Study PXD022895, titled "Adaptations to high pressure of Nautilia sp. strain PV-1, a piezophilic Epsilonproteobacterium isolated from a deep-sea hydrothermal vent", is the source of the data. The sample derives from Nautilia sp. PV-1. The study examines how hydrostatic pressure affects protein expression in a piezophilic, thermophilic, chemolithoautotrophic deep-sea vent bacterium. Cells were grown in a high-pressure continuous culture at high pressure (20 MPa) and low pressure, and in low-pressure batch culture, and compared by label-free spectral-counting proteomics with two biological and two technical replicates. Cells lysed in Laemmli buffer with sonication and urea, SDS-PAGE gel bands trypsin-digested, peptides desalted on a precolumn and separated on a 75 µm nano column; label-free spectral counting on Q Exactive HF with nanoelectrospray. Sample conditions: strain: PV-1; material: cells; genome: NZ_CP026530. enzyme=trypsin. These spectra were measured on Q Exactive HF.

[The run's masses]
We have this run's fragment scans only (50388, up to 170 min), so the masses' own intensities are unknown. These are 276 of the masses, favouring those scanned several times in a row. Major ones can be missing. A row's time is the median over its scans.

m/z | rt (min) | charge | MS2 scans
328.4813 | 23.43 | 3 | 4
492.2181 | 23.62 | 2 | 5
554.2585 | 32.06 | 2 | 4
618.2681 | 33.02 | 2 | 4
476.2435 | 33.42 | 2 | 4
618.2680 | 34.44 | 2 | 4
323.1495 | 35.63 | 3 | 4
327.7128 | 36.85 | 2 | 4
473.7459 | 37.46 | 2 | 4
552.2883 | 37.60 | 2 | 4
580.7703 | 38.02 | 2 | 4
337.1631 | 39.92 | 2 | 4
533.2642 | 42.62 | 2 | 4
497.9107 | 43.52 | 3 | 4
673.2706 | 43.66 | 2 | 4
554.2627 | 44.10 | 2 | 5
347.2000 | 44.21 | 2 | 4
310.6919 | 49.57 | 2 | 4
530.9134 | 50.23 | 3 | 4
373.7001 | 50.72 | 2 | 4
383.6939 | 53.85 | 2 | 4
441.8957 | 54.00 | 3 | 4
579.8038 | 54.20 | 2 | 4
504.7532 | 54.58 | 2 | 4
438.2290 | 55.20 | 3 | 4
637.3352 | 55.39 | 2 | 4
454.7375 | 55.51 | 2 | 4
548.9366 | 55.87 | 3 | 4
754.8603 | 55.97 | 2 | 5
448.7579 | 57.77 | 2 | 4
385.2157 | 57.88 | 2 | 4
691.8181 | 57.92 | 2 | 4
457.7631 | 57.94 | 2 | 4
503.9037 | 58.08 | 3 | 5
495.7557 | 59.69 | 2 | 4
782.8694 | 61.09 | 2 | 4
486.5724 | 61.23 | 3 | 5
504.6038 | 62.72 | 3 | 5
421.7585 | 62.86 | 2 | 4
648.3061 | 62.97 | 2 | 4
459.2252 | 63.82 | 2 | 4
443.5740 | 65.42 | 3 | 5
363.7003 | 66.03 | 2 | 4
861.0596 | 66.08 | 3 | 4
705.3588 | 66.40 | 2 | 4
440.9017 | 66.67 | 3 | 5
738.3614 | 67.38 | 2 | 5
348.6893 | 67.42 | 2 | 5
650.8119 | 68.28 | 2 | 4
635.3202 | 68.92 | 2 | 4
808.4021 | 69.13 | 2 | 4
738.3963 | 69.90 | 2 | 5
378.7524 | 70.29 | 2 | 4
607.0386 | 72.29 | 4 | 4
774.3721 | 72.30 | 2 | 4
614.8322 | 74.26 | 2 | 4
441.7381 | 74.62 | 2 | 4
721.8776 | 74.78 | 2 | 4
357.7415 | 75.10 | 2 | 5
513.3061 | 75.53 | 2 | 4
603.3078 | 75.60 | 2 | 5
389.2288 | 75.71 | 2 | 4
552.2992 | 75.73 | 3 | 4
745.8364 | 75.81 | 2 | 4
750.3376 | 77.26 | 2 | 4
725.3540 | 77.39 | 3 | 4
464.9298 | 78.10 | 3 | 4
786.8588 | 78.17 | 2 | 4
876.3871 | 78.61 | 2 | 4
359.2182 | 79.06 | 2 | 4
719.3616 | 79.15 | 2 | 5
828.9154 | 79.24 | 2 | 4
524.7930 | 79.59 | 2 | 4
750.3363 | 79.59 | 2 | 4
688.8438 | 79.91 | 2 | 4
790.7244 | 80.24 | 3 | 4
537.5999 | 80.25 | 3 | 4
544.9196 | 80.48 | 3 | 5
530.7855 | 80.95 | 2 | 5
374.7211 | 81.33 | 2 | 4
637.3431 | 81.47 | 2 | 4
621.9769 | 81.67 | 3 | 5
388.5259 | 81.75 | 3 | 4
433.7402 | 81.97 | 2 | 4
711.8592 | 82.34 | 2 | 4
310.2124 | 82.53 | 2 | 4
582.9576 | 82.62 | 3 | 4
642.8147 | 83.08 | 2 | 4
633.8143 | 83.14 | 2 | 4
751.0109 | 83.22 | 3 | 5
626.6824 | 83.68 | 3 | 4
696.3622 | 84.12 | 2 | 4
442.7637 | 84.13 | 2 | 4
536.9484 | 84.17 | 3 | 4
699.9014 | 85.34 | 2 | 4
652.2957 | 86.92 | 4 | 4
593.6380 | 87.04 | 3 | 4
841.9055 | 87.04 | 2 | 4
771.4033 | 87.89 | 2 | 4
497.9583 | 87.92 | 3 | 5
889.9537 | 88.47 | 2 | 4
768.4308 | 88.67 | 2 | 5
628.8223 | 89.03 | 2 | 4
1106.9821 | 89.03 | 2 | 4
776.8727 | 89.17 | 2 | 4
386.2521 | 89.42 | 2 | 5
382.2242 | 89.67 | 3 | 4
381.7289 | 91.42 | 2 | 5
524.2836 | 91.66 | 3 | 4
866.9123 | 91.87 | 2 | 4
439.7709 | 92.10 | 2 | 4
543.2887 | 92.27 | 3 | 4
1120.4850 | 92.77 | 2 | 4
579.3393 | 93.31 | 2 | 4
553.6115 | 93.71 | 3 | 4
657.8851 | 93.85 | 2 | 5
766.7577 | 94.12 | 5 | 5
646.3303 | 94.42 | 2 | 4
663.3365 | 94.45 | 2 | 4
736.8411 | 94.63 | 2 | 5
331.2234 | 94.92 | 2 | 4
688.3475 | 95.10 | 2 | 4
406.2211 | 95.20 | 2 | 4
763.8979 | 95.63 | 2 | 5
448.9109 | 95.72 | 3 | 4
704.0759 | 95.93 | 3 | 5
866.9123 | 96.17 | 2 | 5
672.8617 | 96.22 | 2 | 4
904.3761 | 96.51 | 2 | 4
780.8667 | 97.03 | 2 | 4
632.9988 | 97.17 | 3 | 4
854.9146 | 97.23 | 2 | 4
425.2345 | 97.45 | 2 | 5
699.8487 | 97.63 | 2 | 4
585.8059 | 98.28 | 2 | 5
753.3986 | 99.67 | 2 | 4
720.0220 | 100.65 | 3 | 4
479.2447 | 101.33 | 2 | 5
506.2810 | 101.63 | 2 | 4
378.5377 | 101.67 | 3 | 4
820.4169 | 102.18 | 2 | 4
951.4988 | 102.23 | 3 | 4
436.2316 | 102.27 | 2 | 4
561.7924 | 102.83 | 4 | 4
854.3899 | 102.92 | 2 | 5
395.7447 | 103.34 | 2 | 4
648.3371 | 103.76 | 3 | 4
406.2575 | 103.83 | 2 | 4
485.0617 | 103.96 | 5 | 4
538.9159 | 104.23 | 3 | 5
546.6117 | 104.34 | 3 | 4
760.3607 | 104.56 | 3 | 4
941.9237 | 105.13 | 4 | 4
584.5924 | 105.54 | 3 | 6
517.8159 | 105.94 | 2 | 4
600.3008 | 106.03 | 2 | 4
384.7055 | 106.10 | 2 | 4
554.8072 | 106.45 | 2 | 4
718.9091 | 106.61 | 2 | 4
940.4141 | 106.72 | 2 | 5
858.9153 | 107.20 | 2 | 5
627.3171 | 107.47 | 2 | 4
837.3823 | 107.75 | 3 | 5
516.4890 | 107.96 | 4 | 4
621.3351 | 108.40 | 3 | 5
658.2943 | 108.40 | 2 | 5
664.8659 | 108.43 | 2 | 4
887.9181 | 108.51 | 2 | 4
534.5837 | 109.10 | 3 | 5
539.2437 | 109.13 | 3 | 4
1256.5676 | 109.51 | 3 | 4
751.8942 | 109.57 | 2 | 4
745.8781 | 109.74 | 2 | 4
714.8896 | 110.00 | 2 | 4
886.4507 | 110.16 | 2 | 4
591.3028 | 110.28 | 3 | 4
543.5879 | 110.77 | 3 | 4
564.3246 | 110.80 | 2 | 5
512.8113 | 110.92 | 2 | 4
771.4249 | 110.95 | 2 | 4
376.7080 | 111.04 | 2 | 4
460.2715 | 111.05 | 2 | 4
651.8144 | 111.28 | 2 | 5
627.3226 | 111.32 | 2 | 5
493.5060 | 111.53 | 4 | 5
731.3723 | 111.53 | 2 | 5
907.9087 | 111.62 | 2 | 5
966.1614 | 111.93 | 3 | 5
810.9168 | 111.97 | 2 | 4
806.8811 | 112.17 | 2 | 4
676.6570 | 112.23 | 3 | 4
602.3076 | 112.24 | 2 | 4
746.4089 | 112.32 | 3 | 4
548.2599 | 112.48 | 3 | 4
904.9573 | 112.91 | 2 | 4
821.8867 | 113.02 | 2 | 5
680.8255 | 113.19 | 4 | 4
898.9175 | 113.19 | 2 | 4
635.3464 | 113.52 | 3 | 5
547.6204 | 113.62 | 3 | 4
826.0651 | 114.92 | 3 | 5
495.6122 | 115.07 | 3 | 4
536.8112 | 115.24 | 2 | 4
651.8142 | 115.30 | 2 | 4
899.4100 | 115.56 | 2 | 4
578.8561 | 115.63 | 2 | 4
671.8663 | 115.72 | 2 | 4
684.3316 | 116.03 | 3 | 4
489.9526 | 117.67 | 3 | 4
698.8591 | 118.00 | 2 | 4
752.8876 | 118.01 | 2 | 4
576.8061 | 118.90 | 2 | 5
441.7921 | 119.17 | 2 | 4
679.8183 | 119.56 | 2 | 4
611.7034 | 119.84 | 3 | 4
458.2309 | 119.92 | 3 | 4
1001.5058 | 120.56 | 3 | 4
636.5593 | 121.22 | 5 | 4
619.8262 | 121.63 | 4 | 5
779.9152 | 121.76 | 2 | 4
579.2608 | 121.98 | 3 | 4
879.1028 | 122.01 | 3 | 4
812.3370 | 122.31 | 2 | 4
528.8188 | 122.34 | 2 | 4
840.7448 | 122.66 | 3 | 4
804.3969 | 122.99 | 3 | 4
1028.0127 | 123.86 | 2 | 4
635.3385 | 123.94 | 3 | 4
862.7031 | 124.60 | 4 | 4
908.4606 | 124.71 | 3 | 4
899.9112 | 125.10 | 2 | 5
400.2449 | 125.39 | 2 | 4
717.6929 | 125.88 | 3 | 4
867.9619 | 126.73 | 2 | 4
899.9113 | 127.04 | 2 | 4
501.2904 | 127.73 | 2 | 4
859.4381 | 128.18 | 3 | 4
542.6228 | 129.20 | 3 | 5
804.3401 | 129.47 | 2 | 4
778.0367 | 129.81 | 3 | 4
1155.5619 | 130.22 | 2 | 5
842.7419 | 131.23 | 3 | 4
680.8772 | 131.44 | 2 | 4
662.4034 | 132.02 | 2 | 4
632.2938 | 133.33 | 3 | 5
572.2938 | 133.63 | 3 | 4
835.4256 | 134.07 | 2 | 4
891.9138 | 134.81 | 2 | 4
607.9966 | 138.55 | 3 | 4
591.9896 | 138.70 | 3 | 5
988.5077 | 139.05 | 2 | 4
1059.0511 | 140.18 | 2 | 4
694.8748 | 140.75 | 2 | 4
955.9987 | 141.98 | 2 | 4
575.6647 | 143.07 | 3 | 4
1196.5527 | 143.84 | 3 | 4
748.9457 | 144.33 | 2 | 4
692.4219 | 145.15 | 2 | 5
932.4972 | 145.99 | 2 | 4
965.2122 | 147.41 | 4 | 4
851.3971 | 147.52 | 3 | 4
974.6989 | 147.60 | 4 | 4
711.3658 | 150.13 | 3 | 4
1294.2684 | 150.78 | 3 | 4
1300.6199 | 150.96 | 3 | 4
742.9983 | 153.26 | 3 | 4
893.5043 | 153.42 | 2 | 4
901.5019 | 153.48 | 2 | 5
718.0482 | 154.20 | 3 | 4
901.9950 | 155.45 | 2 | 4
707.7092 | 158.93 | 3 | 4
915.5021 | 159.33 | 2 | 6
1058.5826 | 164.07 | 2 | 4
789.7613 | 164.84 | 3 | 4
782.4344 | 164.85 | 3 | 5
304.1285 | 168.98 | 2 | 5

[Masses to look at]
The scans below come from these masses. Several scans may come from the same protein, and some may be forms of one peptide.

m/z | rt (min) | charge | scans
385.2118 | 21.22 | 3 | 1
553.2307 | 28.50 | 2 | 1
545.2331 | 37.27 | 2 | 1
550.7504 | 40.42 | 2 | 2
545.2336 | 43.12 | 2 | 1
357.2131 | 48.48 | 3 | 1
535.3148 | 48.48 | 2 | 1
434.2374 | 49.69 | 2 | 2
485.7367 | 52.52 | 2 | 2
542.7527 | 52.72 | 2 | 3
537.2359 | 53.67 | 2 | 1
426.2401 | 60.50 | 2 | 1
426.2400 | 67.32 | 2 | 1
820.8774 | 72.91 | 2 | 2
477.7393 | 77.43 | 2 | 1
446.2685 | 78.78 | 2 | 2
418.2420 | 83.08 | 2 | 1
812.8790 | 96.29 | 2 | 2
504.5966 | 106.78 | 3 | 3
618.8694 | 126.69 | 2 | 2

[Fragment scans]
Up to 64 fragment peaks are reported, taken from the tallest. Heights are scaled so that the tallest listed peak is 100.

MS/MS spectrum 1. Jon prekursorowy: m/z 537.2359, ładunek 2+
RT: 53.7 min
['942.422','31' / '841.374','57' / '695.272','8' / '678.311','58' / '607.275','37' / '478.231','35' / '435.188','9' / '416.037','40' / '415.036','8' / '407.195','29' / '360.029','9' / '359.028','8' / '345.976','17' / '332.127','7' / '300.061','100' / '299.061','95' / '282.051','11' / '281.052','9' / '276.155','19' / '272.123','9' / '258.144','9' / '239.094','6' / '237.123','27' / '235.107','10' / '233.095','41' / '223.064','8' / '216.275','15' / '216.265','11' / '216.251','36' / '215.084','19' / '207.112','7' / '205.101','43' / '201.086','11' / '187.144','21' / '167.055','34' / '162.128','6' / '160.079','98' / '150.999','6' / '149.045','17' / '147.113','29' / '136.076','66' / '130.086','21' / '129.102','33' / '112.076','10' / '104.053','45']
ID: MTYAEAMEK 0.99
Annotated peaks: imm Y at 136.076; y6 at 678.311; y7 at 841.374; imm M at 104.053; a2 at 205.101; b2 at 233.095; y5 at 607.275; y4 at 478.231; y1-H2O at 129.102; y8 at 942.422; y1 at 147.113; y3 at 407.195; y1-NH3 at 130.086; y2 at 276.155; b2-H2O at 215.084; internal AE at 201.086; internal YA at 235.107; internal YAEA at 435.188; internal AEA at 272.123; y2-H2O at 258.144; internal YA-CO at 207.112; internal EAM at 332.127

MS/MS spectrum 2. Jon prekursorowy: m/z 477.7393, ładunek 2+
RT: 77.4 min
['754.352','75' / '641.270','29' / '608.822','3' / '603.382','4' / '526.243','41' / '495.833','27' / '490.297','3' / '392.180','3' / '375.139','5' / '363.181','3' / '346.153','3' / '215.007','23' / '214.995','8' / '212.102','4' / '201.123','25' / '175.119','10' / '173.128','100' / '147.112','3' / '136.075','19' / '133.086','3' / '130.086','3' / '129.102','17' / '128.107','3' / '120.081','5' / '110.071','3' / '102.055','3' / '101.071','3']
ID: TVLDYMGR 0.99
Annotated peaks: a2 at 173.128; y6 at 754.352; y4 at 526.243; y5 at 641.270; b2 at 201.123; imm Y at 136.075; y1 at 175.119; y3-NH3 at 346.153; y3 at 363.181; internal LDY at 392.180

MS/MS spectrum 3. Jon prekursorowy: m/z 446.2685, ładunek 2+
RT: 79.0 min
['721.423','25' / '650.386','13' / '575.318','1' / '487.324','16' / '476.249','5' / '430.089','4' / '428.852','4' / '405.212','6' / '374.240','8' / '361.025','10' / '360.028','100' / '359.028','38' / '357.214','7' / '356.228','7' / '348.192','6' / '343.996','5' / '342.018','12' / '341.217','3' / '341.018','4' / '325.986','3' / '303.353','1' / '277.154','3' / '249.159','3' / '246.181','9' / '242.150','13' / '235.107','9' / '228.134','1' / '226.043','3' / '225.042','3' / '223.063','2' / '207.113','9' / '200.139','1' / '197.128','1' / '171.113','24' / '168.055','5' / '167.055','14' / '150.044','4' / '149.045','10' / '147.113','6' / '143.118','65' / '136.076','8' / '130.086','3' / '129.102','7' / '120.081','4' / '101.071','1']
ID: GLAYIQVK 0.99
Annotated peaks: a2 at 143.118; y6 at 721.423; b2 at 171.113; y4 at 487.324; b3 at 242.150; y5 at 650.386; internal AY at 235.107; y2 at 246.181; internal AY-CO at 207.113; imm Y at 136.076; y3 at 374.240; y1-H2O at 129.102; y3-H2O at 356.228; y3-NH3 at 357.214; internal LAY at 348.192; y1 at 147.113; b4 at 405.212; internal AYIQ at 476.249; internal YI-CO at 249.159; y1-NH3 at 130.086; internal YI at 277.154; internal IQV at 341.217; internal QV-CO at 200.139; internal QV at 228.134; imm Q at 101.071

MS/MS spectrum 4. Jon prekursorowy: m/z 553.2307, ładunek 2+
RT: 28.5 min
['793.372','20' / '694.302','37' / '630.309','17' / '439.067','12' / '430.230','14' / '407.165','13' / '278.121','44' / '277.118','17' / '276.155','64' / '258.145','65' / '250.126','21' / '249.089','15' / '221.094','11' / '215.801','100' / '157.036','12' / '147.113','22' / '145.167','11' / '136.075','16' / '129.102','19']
ID: M[+15.9949]TYAEAM[+15.9949]EK 0.99
Annotated peaks: y2-H2O at 258.145; y2 at 276.155; y6 at 694.302; y1 at 147.113; y7-CH4SO at 793.372; y1-H2O at 129.102; y6-CH4SO at 630.309; imm Y at 136.075; b2 at 249.089; y4-CH4SO at 430.230; a2 at 221.094

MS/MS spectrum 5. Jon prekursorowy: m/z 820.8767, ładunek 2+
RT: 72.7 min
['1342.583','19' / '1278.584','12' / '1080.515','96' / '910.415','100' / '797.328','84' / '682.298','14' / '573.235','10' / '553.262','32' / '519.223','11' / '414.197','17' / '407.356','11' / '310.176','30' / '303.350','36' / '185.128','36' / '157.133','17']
ID: IANDM[+15.9949]GLIDENEYK 0.99
Annotated peaks: y7 at 910.415; y9 at 1080.515; y6 at 797.328; b2 at 185.128; y4 at 553.262; y2 at 310.176; y11 at 1342.583; b4 at 414.197; a2 at 157.133; y5 at 682.298; y11-CH4SO at 1278.584

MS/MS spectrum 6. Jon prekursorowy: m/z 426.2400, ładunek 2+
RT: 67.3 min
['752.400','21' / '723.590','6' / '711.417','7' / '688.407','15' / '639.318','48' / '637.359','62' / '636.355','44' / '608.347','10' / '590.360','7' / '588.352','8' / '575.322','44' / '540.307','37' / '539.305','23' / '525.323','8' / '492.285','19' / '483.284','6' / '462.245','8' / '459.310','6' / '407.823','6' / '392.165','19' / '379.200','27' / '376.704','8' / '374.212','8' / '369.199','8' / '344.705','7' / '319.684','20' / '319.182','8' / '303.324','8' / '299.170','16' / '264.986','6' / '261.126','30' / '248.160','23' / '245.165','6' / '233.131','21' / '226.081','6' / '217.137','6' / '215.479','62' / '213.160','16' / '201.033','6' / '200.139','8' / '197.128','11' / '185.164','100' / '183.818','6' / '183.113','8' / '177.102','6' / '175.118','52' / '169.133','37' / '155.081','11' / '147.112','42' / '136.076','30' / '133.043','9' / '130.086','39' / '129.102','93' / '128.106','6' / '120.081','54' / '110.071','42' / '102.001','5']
ID: VIM[+15.9949]LMTK 0.99
Annotated peaks: a2 at 185.164; y1-H2O at 129.102; y5 at 639.318; y5-CH4SO at 575.322; y1 at 147.112; y1-NH3 at 130.086; y3 at 379.200; y2 at 248.160; y6 at 752.400; y4 at 492.285; internal M[+15.9949]LM at 392.165; b2 at 213.160; y6-CH4SO at 688.407; y6^2 at 376.704; internal IM[+15.9949]L at 374.212; y6-CH4SO^2 at 344.705

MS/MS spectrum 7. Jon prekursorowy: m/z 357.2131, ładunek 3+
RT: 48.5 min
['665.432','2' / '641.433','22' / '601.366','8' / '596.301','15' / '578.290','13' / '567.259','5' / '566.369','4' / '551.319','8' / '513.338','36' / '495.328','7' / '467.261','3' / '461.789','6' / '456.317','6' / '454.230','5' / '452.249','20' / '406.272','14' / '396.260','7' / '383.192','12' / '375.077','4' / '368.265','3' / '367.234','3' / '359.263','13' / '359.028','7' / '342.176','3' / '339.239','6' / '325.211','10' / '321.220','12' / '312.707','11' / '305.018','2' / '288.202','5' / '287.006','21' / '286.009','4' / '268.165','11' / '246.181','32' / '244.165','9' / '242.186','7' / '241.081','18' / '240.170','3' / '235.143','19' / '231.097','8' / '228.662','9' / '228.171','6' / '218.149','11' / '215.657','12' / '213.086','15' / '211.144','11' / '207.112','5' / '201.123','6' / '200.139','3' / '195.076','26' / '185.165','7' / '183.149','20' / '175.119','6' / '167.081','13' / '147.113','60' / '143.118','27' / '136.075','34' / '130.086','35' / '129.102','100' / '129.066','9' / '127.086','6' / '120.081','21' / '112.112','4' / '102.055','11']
ID: EEGLKGPIVK 0.99
Annotated peaks: y1-H2O at 129.102; y1 at 147.113; y5 at 513.338; y1-NH3 at 130.086; y2 at 246.181; y6 at 641.433; b2-H2O at 241.081; b6-H2O at 596.301; y8^2 at 406.272; y3 at 359.263; y6^2 at 321.220; internal GPI at 268.165; y6-NH3^2 at 312.707; a1 at 102.055; y4^2 at 228.662; a2 at 231.097; internal LKGP at 396.260; y4 at 456.317; y2-H2O at 228.171; y9-H2O^2 at 461.789; internal GPIV at 367.234

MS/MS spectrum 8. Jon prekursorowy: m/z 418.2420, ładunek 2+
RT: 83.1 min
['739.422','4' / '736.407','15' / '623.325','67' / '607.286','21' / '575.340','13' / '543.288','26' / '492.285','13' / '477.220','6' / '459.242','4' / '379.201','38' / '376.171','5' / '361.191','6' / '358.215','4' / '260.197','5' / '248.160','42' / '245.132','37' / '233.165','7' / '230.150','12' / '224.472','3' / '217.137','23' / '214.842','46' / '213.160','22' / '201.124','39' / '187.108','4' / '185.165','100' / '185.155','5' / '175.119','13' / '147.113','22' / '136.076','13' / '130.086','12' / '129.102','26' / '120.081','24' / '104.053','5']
Relative to scan 6, this peptide measures about 16.00 Da lighter. Shared peaks include scan 6's b2, y1, y2, y3 and y4. Moved by the same mass: scan 6's y5 to 623.325, y6 to 736.407.
ID: VIMLMTK 0.99
Annotated peaks: a2 at 185.165; y5 at 623.325; y2 at 248.160; y3 at 379.201; internal IM at 245.132; y1-H2O at 129.102; internal IM-CO at 217.137; y1 at 147.113; b2 at 213.160; y6 at 736.407; y4 at 492.285; y1-NH3 at 130.086; y2-H2O at 230.150; internal MLMT at 477.220; y3-H2O at 361.191; imm M at 104.053; internal MLM at 376.171; internal IML at 358.215

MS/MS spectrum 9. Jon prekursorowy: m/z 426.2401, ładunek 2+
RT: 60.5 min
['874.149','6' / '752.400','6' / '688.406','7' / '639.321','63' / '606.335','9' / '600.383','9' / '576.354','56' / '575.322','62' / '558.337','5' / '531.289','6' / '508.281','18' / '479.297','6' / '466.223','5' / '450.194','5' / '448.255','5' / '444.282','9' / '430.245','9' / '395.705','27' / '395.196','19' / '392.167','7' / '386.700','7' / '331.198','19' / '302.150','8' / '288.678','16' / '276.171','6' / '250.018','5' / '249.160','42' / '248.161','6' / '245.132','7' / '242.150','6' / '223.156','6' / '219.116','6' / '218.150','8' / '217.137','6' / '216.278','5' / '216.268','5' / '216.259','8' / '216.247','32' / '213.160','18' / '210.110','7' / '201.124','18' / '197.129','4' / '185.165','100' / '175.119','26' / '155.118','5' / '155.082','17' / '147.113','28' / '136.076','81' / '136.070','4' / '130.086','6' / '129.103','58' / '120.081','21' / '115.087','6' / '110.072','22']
The same precursor as scan 6, but 7 min earlier. A modification may sit on another residue here, which would move the fragments between the two sites. Shared peaks include scan 6's b2, y1, y2, y5 and y6.
ID: VIMLM[+15.9949]TK 0.99
Annotated peaks: a2 at 185.165; y5 at 639.321; y5-CH4SO at 575.322; y1-H2O at 129.103; y1 at 147.113; y3 at 395.196; y3-CH4SO at 331.198; b2 at 213.160; y4 at 508.281; y4-CH4SO at 444.282; y6-CH4SO at 688.406; internal MLM[+15.9949] at 392.167; y6 at 752.400; y2 at 248.161; y1-NH3 at 130.086

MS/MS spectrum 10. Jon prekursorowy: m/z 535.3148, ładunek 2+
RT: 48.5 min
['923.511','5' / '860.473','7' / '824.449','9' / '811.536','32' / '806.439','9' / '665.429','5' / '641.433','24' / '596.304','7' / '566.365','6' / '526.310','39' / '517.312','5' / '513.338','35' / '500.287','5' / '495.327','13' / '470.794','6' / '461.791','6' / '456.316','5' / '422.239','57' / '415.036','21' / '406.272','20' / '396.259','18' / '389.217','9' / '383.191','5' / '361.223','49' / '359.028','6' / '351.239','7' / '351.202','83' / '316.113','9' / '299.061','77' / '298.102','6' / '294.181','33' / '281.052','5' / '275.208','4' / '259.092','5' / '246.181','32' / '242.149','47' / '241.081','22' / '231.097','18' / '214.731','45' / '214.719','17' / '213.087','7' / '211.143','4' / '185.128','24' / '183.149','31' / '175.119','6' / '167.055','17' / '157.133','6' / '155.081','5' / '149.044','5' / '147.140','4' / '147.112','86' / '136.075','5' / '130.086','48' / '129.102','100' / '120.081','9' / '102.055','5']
Same neutral mass as scan 7, in a different charge state and at about the same time. Recurring here: that scan's y1, y2, y4, y5, y6 and y8^2.
ID: EEGLKGPIVK 0.99
Annotated peaks: y1-H2O at 129.102; y1 at 147.112; y1-NH3 at 130.086; precursor-H2O^2 at 526.310; y5 at 513.338; y2 at 246.181; y8 at 811.536; y6 at 641.433; b2-H2O at 241.081; y8^2 at 406.272; internal LKGP at 396.259; a2 at 231.097; b8 at 824.449; b8-H2O at 806.439; b3 at 316.113; b6-H2O at 596.304; b3-H2O at 298.102; y9^2 at 470.794; y9-H2O^2 at 461.791; b9 at 923.511; y4 at 456.316; b2 at 259.092; a1 at 102.055

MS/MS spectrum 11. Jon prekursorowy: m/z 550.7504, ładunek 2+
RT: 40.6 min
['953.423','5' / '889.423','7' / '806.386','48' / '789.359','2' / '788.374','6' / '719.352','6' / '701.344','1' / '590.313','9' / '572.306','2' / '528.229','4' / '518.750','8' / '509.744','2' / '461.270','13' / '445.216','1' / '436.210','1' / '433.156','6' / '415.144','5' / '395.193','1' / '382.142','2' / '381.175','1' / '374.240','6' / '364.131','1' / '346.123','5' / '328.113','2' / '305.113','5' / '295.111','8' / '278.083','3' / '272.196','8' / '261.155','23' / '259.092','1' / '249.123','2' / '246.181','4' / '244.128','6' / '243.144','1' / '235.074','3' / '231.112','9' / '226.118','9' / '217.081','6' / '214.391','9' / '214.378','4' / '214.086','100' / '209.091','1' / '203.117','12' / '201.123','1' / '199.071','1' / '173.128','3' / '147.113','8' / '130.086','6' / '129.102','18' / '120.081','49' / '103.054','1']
ID: FM[+15.9949]SEESLNK 0.99
Annotated peaks: imm F at 120.081; y7 at 806.386; y2 at 261.155; y1-H2O at 129.102; y4 at 461.270; y5 at 590.313; b2-CH4SO at 231.112; y1 at 147.113; precursor-CH4SO^2 at 518.750; b2 at 295.111; y8-CH4SO at 889.423; y3 at 374.240; internal SE at 217.081; y2-NH3 at 244.128; y7-H2O at 788.374; y6 at 719.352; y1-NH3 at 130.086; internal SEES at 433.156; y8 at 953.423; internal SEE at 346.123; internal M[+15.9949]S at 235.074; internal SL-CO at 173.128; y5-H2O at 572.306; internal SEE-H2O at 328.113; b3 at 382.142; y7-NH3 at 789.359; b3-H2O at 364.131; internal SL at 201.123; y2-H2O at 243.144; internal SE-H2O at 199.071; y6-H2O at 701.344; internal EE at 259.092

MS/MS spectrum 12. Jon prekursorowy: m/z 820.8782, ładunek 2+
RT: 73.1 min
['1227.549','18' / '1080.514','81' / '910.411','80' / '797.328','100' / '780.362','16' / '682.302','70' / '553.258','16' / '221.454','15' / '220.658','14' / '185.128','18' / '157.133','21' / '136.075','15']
Same precursor as scan 5 and at about the same time. Recurring here: that scan's b2, y4, y5, y6, y7 and y9.
ID: IANDM[+15.9949]GLIDENEYK 0.99
Annotated peaks: y6 at 797.328; y9 at 1080.514; y7 at 910.411; y5 at 682.302; a2 at 157.133; y10 at 1227.549; b2 at 185.128; y4 at 553.258; imm Y at 136.075

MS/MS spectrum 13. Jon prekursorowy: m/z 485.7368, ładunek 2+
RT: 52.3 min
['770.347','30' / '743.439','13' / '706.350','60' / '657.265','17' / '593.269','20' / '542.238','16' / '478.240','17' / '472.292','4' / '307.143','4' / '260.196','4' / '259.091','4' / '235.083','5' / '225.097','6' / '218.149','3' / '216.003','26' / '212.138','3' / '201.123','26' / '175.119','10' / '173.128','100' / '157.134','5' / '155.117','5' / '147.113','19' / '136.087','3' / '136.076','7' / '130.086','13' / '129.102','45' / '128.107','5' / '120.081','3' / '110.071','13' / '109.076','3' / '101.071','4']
Compared with scan 2, this peptide measures about 16.00 Da heavier. The peaks in common include that scan's b2 and y1. Moved by the same mass: scan 2's y4 to 542.238, y5 to 657.265, y6 to 770.347.
ID: TVLDYM[+15.9949]GR 0.98
Annotated peaks: a2 at 173.128; y6-CH4SO at 706.350; y6 at 770.347; b2 at 201.123; y5-CH4SO at 593.269; y4-CH4SO at 478.240; y5 at 657.265; y4 at 542.238; y1 at 175.119; imm Y at 136.076

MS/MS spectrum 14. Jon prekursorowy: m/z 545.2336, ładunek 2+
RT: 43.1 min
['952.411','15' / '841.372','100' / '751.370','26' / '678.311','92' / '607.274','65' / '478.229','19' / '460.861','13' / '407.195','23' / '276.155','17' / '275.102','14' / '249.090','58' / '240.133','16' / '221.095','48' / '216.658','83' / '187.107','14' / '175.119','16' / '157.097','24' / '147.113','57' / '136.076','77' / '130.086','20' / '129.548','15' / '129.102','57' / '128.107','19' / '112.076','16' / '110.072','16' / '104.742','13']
Relative to scan 4, the neutral mass is about 15.99 Da lighter. Shared peaks include that scan's b2, y1 and y2. Shifted by that mass: that scan's y6 to 678.311.
ID: M[+15.9949]TYAEAMEK 0.99
Annotated peaks: y7 at 841.372; y6 at 678.311; imm Y at 136.076; y5 at 607.274; b2 at 249.090; y1-H2O at 129.102; y1 at 147.113; a2 at 221.095; y3 at 407.195; y1-NH3 at 130.086; y4 at 478.229; y2 at 276.155

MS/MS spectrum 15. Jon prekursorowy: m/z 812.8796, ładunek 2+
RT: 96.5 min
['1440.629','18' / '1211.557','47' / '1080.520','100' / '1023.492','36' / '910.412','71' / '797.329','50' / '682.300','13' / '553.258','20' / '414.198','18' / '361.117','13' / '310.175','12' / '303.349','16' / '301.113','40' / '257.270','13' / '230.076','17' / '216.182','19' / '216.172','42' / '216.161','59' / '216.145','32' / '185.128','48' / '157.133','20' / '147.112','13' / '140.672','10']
Relative to scan 5, the neutral mass is about 15.99 Da lighter. The peaks in common include that scan's b2, b4, y2, y4, y5, y6, y7 and y9.
ID: IANDMGLIDENEYK 0.99
Annotated peaks: y9 at 1080.520; y7 at 910.412; y6 at 797.329; b2 at 185.128; y10 at 1211.557; internal AND at 301.113; y8 at 1023.492; y4 at 553.258; a2 at 157.133; y12 at 1440.629; b4 at 414.198; internal ND at 230.076; y5 at 682.300; internal NDM at 361.117; y1 at 147.112; y2 at 310.175

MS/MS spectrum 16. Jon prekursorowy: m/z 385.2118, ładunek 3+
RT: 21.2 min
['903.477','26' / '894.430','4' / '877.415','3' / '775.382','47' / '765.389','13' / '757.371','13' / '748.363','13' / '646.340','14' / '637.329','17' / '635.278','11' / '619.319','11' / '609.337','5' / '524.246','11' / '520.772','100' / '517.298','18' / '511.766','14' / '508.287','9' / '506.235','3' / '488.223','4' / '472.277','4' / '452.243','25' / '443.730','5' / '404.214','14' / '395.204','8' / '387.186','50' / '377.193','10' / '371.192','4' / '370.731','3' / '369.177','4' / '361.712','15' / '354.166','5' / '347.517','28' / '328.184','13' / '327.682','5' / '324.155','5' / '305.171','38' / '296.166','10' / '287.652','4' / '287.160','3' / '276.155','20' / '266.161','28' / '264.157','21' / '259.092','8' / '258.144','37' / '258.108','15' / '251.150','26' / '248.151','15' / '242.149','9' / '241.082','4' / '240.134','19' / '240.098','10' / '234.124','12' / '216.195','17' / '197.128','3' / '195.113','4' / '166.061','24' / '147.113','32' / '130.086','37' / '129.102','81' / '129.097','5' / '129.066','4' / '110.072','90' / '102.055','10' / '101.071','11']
ID: IHKEEIQEK 0.99
Annotated peaks: y8^2 at 520.772; imm H at 110.072; y1-H2O at 129.102; y3-NH3 at 387.186; y6 at 775.382; y2-H2O at 258.144; y1-NH3 at 130.086; y1 at 147.113; y8^3 at 347.517; internal HK at 266.161; b2 at 251.150; y7 at 903.477; y7^2 at 452.243; y2 at 276.155; y4 at 517.298; b5 at 637.329; internal QE at 258.108; y3 at 404.214; y8-H2O^2 at 511.766; y5 at 646.340; y6-H2O at 757.371; internal HKEE at 524.246; imm Q at 101.071; b5-H2O at 619.319; internal QE-H2O at 240.098; imm E at 102.055; internal HKE-H2O at 377.193; b4 at 508.287; internal IQ at 242.149; internal HKE at 395.204; internal EE at 259.092; a5 at 609.337; y7-NH3^2 at 443.730; internal EIQ at 371.192; internal EE-H2O at 241.082

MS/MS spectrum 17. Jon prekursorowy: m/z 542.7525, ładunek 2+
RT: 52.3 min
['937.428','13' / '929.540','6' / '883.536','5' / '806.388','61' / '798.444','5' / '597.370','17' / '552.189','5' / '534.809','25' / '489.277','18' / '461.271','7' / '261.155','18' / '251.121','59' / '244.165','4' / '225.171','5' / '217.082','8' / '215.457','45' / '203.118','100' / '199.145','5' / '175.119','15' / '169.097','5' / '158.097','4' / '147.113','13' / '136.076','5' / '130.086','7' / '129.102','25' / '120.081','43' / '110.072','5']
Relative to scan 11, this peptide measures about 16.00 Da lighter. Shared peaks include scan 11's y1, y2, y4 and y7. Shifted by that mass: scan 11's y8 to 937.428.
ID: FMSEESLNK 0.99
Annotated peaks: y7 at 806.388; a2 at 251.121; imm F at 120.081; y1-H2O at 129.102; y2 at 261.155; y8 at 937.428; y1 at 147.113; internal SE at 217.082; y4 at 461.271; y1-NH3 at 130.086

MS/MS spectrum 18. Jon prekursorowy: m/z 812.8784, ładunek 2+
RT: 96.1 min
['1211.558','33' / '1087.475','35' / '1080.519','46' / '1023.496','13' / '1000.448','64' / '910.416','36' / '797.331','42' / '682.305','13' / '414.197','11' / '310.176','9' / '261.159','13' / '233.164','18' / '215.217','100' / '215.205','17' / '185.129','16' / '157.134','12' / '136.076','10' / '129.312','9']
The same precursor as scan 15 and at about the same time. The peaks in common include scan 15's b4, y2, y5, y6, y7, y8, y9 and y10.
ID: IANDMGLIDENEYK 0.99
Annotated peaks: y9 at 1080.519; y6 at 797.331; y7 at 910.416; y10 at 1211.558; b2 at 185.129; y8 at 1023.496; y5 at 682.305; a2 at 157.134; b4 at 414.197; imm Y at 136.076; y2 at 310.176

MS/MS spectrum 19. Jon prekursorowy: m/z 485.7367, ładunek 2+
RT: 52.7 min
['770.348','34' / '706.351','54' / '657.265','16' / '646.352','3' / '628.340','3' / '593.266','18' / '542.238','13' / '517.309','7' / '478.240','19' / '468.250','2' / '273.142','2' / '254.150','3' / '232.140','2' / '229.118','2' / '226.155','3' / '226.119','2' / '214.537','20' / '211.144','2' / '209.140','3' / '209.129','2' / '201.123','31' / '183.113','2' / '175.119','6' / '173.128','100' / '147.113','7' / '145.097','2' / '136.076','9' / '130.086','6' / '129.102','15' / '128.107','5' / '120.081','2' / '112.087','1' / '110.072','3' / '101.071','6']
The same precursor as scan 13 and at about the same time. The peaks in common include that scan's b2, y1, y4, y5 and y6.
ID: TVLDYM[+15.9949]GR 0.99
Annotated peaks: a2 at 173.128; y6-CH4SO at 706.351; y6 at 770.348; b2 at 201.123; y4-CH4SO at 478.240; y5-CH4SO at 593.266; y5 at 657.265; y4 at 542.238; imm Y at 136.076; y1 at 175.119; b2-H2O at 183.113; y2 at 232.140; internal LD at 229.118; imm R-NH3 at 112.087

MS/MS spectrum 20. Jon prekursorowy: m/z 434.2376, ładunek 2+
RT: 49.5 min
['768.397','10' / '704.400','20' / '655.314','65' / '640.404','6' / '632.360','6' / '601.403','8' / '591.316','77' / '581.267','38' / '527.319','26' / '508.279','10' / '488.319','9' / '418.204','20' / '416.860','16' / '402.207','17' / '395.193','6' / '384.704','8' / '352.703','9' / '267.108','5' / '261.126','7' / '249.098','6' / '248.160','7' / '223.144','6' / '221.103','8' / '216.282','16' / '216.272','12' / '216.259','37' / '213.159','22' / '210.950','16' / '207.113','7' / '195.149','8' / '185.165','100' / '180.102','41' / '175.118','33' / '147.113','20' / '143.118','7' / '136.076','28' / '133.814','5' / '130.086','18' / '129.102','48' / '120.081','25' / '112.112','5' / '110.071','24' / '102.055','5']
Against scan 9, this peptide measures about 16.00 Da heavier. Shared peaks include scan 9's b2, y1, y2, y3 and y4. Shifted by that mass: that scan's y5 to 655.314, y6 to 768.397.
ID: VIM[+15.9949]LM[+15.9949]TK 0.99
Annotated peaks: a2 at 185.165; y5-CH4SO at 591.316; y5 at 655.314; y1-H2O at 129.102; b2 at 213.159; y6-CH4SO at 704.400; y1 at 147.113; y1-NH3 at 130.086; y6 at 768.397; y4 at 508.279; y6-CH4SO^2 at 352.703; y6^2 at 384.704; b2-H2O at 195.149; y2 at 248.160; y3 at 395.193

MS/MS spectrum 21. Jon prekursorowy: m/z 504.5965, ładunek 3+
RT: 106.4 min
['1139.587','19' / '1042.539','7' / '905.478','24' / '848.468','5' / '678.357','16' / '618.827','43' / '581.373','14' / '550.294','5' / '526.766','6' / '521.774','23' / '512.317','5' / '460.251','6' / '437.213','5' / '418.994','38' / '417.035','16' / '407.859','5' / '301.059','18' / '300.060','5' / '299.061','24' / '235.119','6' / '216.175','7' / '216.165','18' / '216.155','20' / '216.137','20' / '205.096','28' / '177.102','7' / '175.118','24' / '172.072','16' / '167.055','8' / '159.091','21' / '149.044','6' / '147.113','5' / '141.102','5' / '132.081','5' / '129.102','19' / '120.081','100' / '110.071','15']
ID: FGAPPHGGFALGLDR 0.99
Annotated peaks: imm F at 120.081; y12^2 at 618.827; b2 at 205.096; y1 at 175.118; y9 at 905.478; y10^2 at 521.774; y11 at 1139.587; imm H at 110.071; y10 at 1042.539; a2 at 177.102; internal PH at 235.119; y4 at 460.251; b11^2 at 526.766; y8 at 848.468

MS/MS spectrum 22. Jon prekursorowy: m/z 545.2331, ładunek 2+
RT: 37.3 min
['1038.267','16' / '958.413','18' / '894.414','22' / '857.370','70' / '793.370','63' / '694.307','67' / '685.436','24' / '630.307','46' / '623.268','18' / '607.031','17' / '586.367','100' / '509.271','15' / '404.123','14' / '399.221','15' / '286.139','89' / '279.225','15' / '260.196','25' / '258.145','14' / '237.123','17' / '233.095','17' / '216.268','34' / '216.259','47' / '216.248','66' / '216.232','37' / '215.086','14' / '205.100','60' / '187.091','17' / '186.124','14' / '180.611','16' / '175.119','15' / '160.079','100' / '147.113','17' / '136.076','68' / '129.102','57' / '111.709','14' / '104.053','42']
Compared with scan 4, the neutral mass is about 16.00 Da lighter. Shared peaks include that scan's y1 and y6. Moved by the same mass: scan 4's b2 to 233.095.
ID: MTYAEAM[+15.9949]EK 0.99
Annotated peaks: y7 at 857.370; imm Y at 136.076; y6 at 694.307; y7-CH4SO at 793.370; a2 at 205.100; y1-H2O at 129.102; y6-CH4SO at 630.307; imm M at 104.053; y8-CH4SO at 894.414; y8 at 958.413; y5 at 623.268; b2 at 233.095; y1 at 147.113; b2-H2O at 215.086; y2-H2O at 258.145

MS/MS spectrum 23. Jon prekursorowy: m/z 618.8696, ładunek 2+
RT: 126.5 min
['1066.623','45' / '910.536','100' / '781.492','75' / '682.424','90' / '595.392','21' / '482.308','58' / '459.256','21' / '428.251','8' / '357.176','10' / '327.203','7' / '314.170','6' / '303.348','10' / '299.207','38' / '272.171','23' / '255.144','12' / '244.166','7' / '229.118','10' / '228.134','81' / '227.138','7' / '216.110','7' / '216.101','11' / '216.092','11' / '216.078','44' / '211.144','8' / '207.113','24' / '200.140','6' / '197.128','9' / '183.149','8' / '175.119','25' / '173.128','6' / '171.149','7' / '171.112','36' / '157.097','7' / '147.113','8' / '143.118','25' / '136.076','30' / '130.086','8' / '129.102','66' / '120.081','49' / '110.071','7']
ID: VAGVEVSLPIPR 0.99
Annotated peaks: y8 at 910.536; y6 at 682.424; b3 at 228.134; y7 at 781.492; internal GV-CO at 129.102; y4 at 482.308; y10 at 1066.623; a4 at 299.207; b2 at 171.112; y1 at 175.119; a2 at 143.118; y2 at 272.171; y5 at 595.392; y2-NH3 at 255.144; internal VE at 229.118; internal AGVE at 357.176; internal LP-CO at 183.149; internal LP at 211.144; b4 at 327.203; internal GV at 157.097; a3 at 200.140

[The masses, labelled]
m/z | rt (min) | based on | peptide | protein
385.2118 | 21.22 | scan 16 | IHKEEIQEK | aspS
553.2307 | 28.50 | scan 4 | M[+15.9949]TYAEAM[+15.9949]EK | aspS
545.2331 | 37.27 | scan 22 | MTYAEAM[+15.9949]EK | aspS
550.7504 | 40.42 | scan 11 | FM[+15.9949]SEESLNK | aspS
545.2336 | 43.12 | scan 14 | M[+15.9949]TYAEAMEK | aspS
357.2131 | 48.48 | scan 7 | EEGLKGPIVK | aspS
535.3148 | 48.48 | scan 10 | EEGLKGPIVK | aspS
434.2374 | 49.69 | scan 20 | VIM[+15.9949]LM[+15.9949]TK | aspS
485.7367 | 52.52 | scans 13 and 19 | TVLDYM[+15.9949]GR | aspS
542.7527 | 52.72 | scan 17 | FMSEESLNK | aspS
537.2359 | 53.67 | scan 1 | MTYAEAMEK | aspS
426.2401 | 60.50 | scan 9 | VIMLM[+15.9949]TK | aspS
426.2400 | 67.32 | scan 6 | VIM[+15.9949]LMTK | aspS
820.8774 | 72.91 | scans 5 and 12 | IANDM[+15.9949]GLIDENEYK | aspS
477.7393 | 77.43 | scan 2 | TVLDYMGR | aspS
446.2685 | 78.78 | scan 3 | GLAYIQVK | aspS
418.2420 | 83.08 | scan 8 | VIMLMTK | aspS
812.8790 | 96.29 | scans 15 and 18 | IANDMGLIDENEYK | aspS
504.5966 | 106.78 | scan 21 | FGAPPHGGFALGLDR | aspS
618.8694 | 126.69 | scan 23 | VAGVEVSLPIPR | aspS

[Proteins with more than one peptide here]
- Scans 1, 2, 3, 4, 5, 6, 7, 8, 9, 10, 11, 12, 13, 14, 15, 16, 17, 18, 19, 20, 21, 22 and 23: 10 peptides of Aspartate--tRNA(Asp/Asn) ligase (aspS, B9L9Y6, Nautilia profundicola). These scans cover residues 260-280, 352-378, 400-407, 412-425, 487-495 and 520-541 of its 588 residues.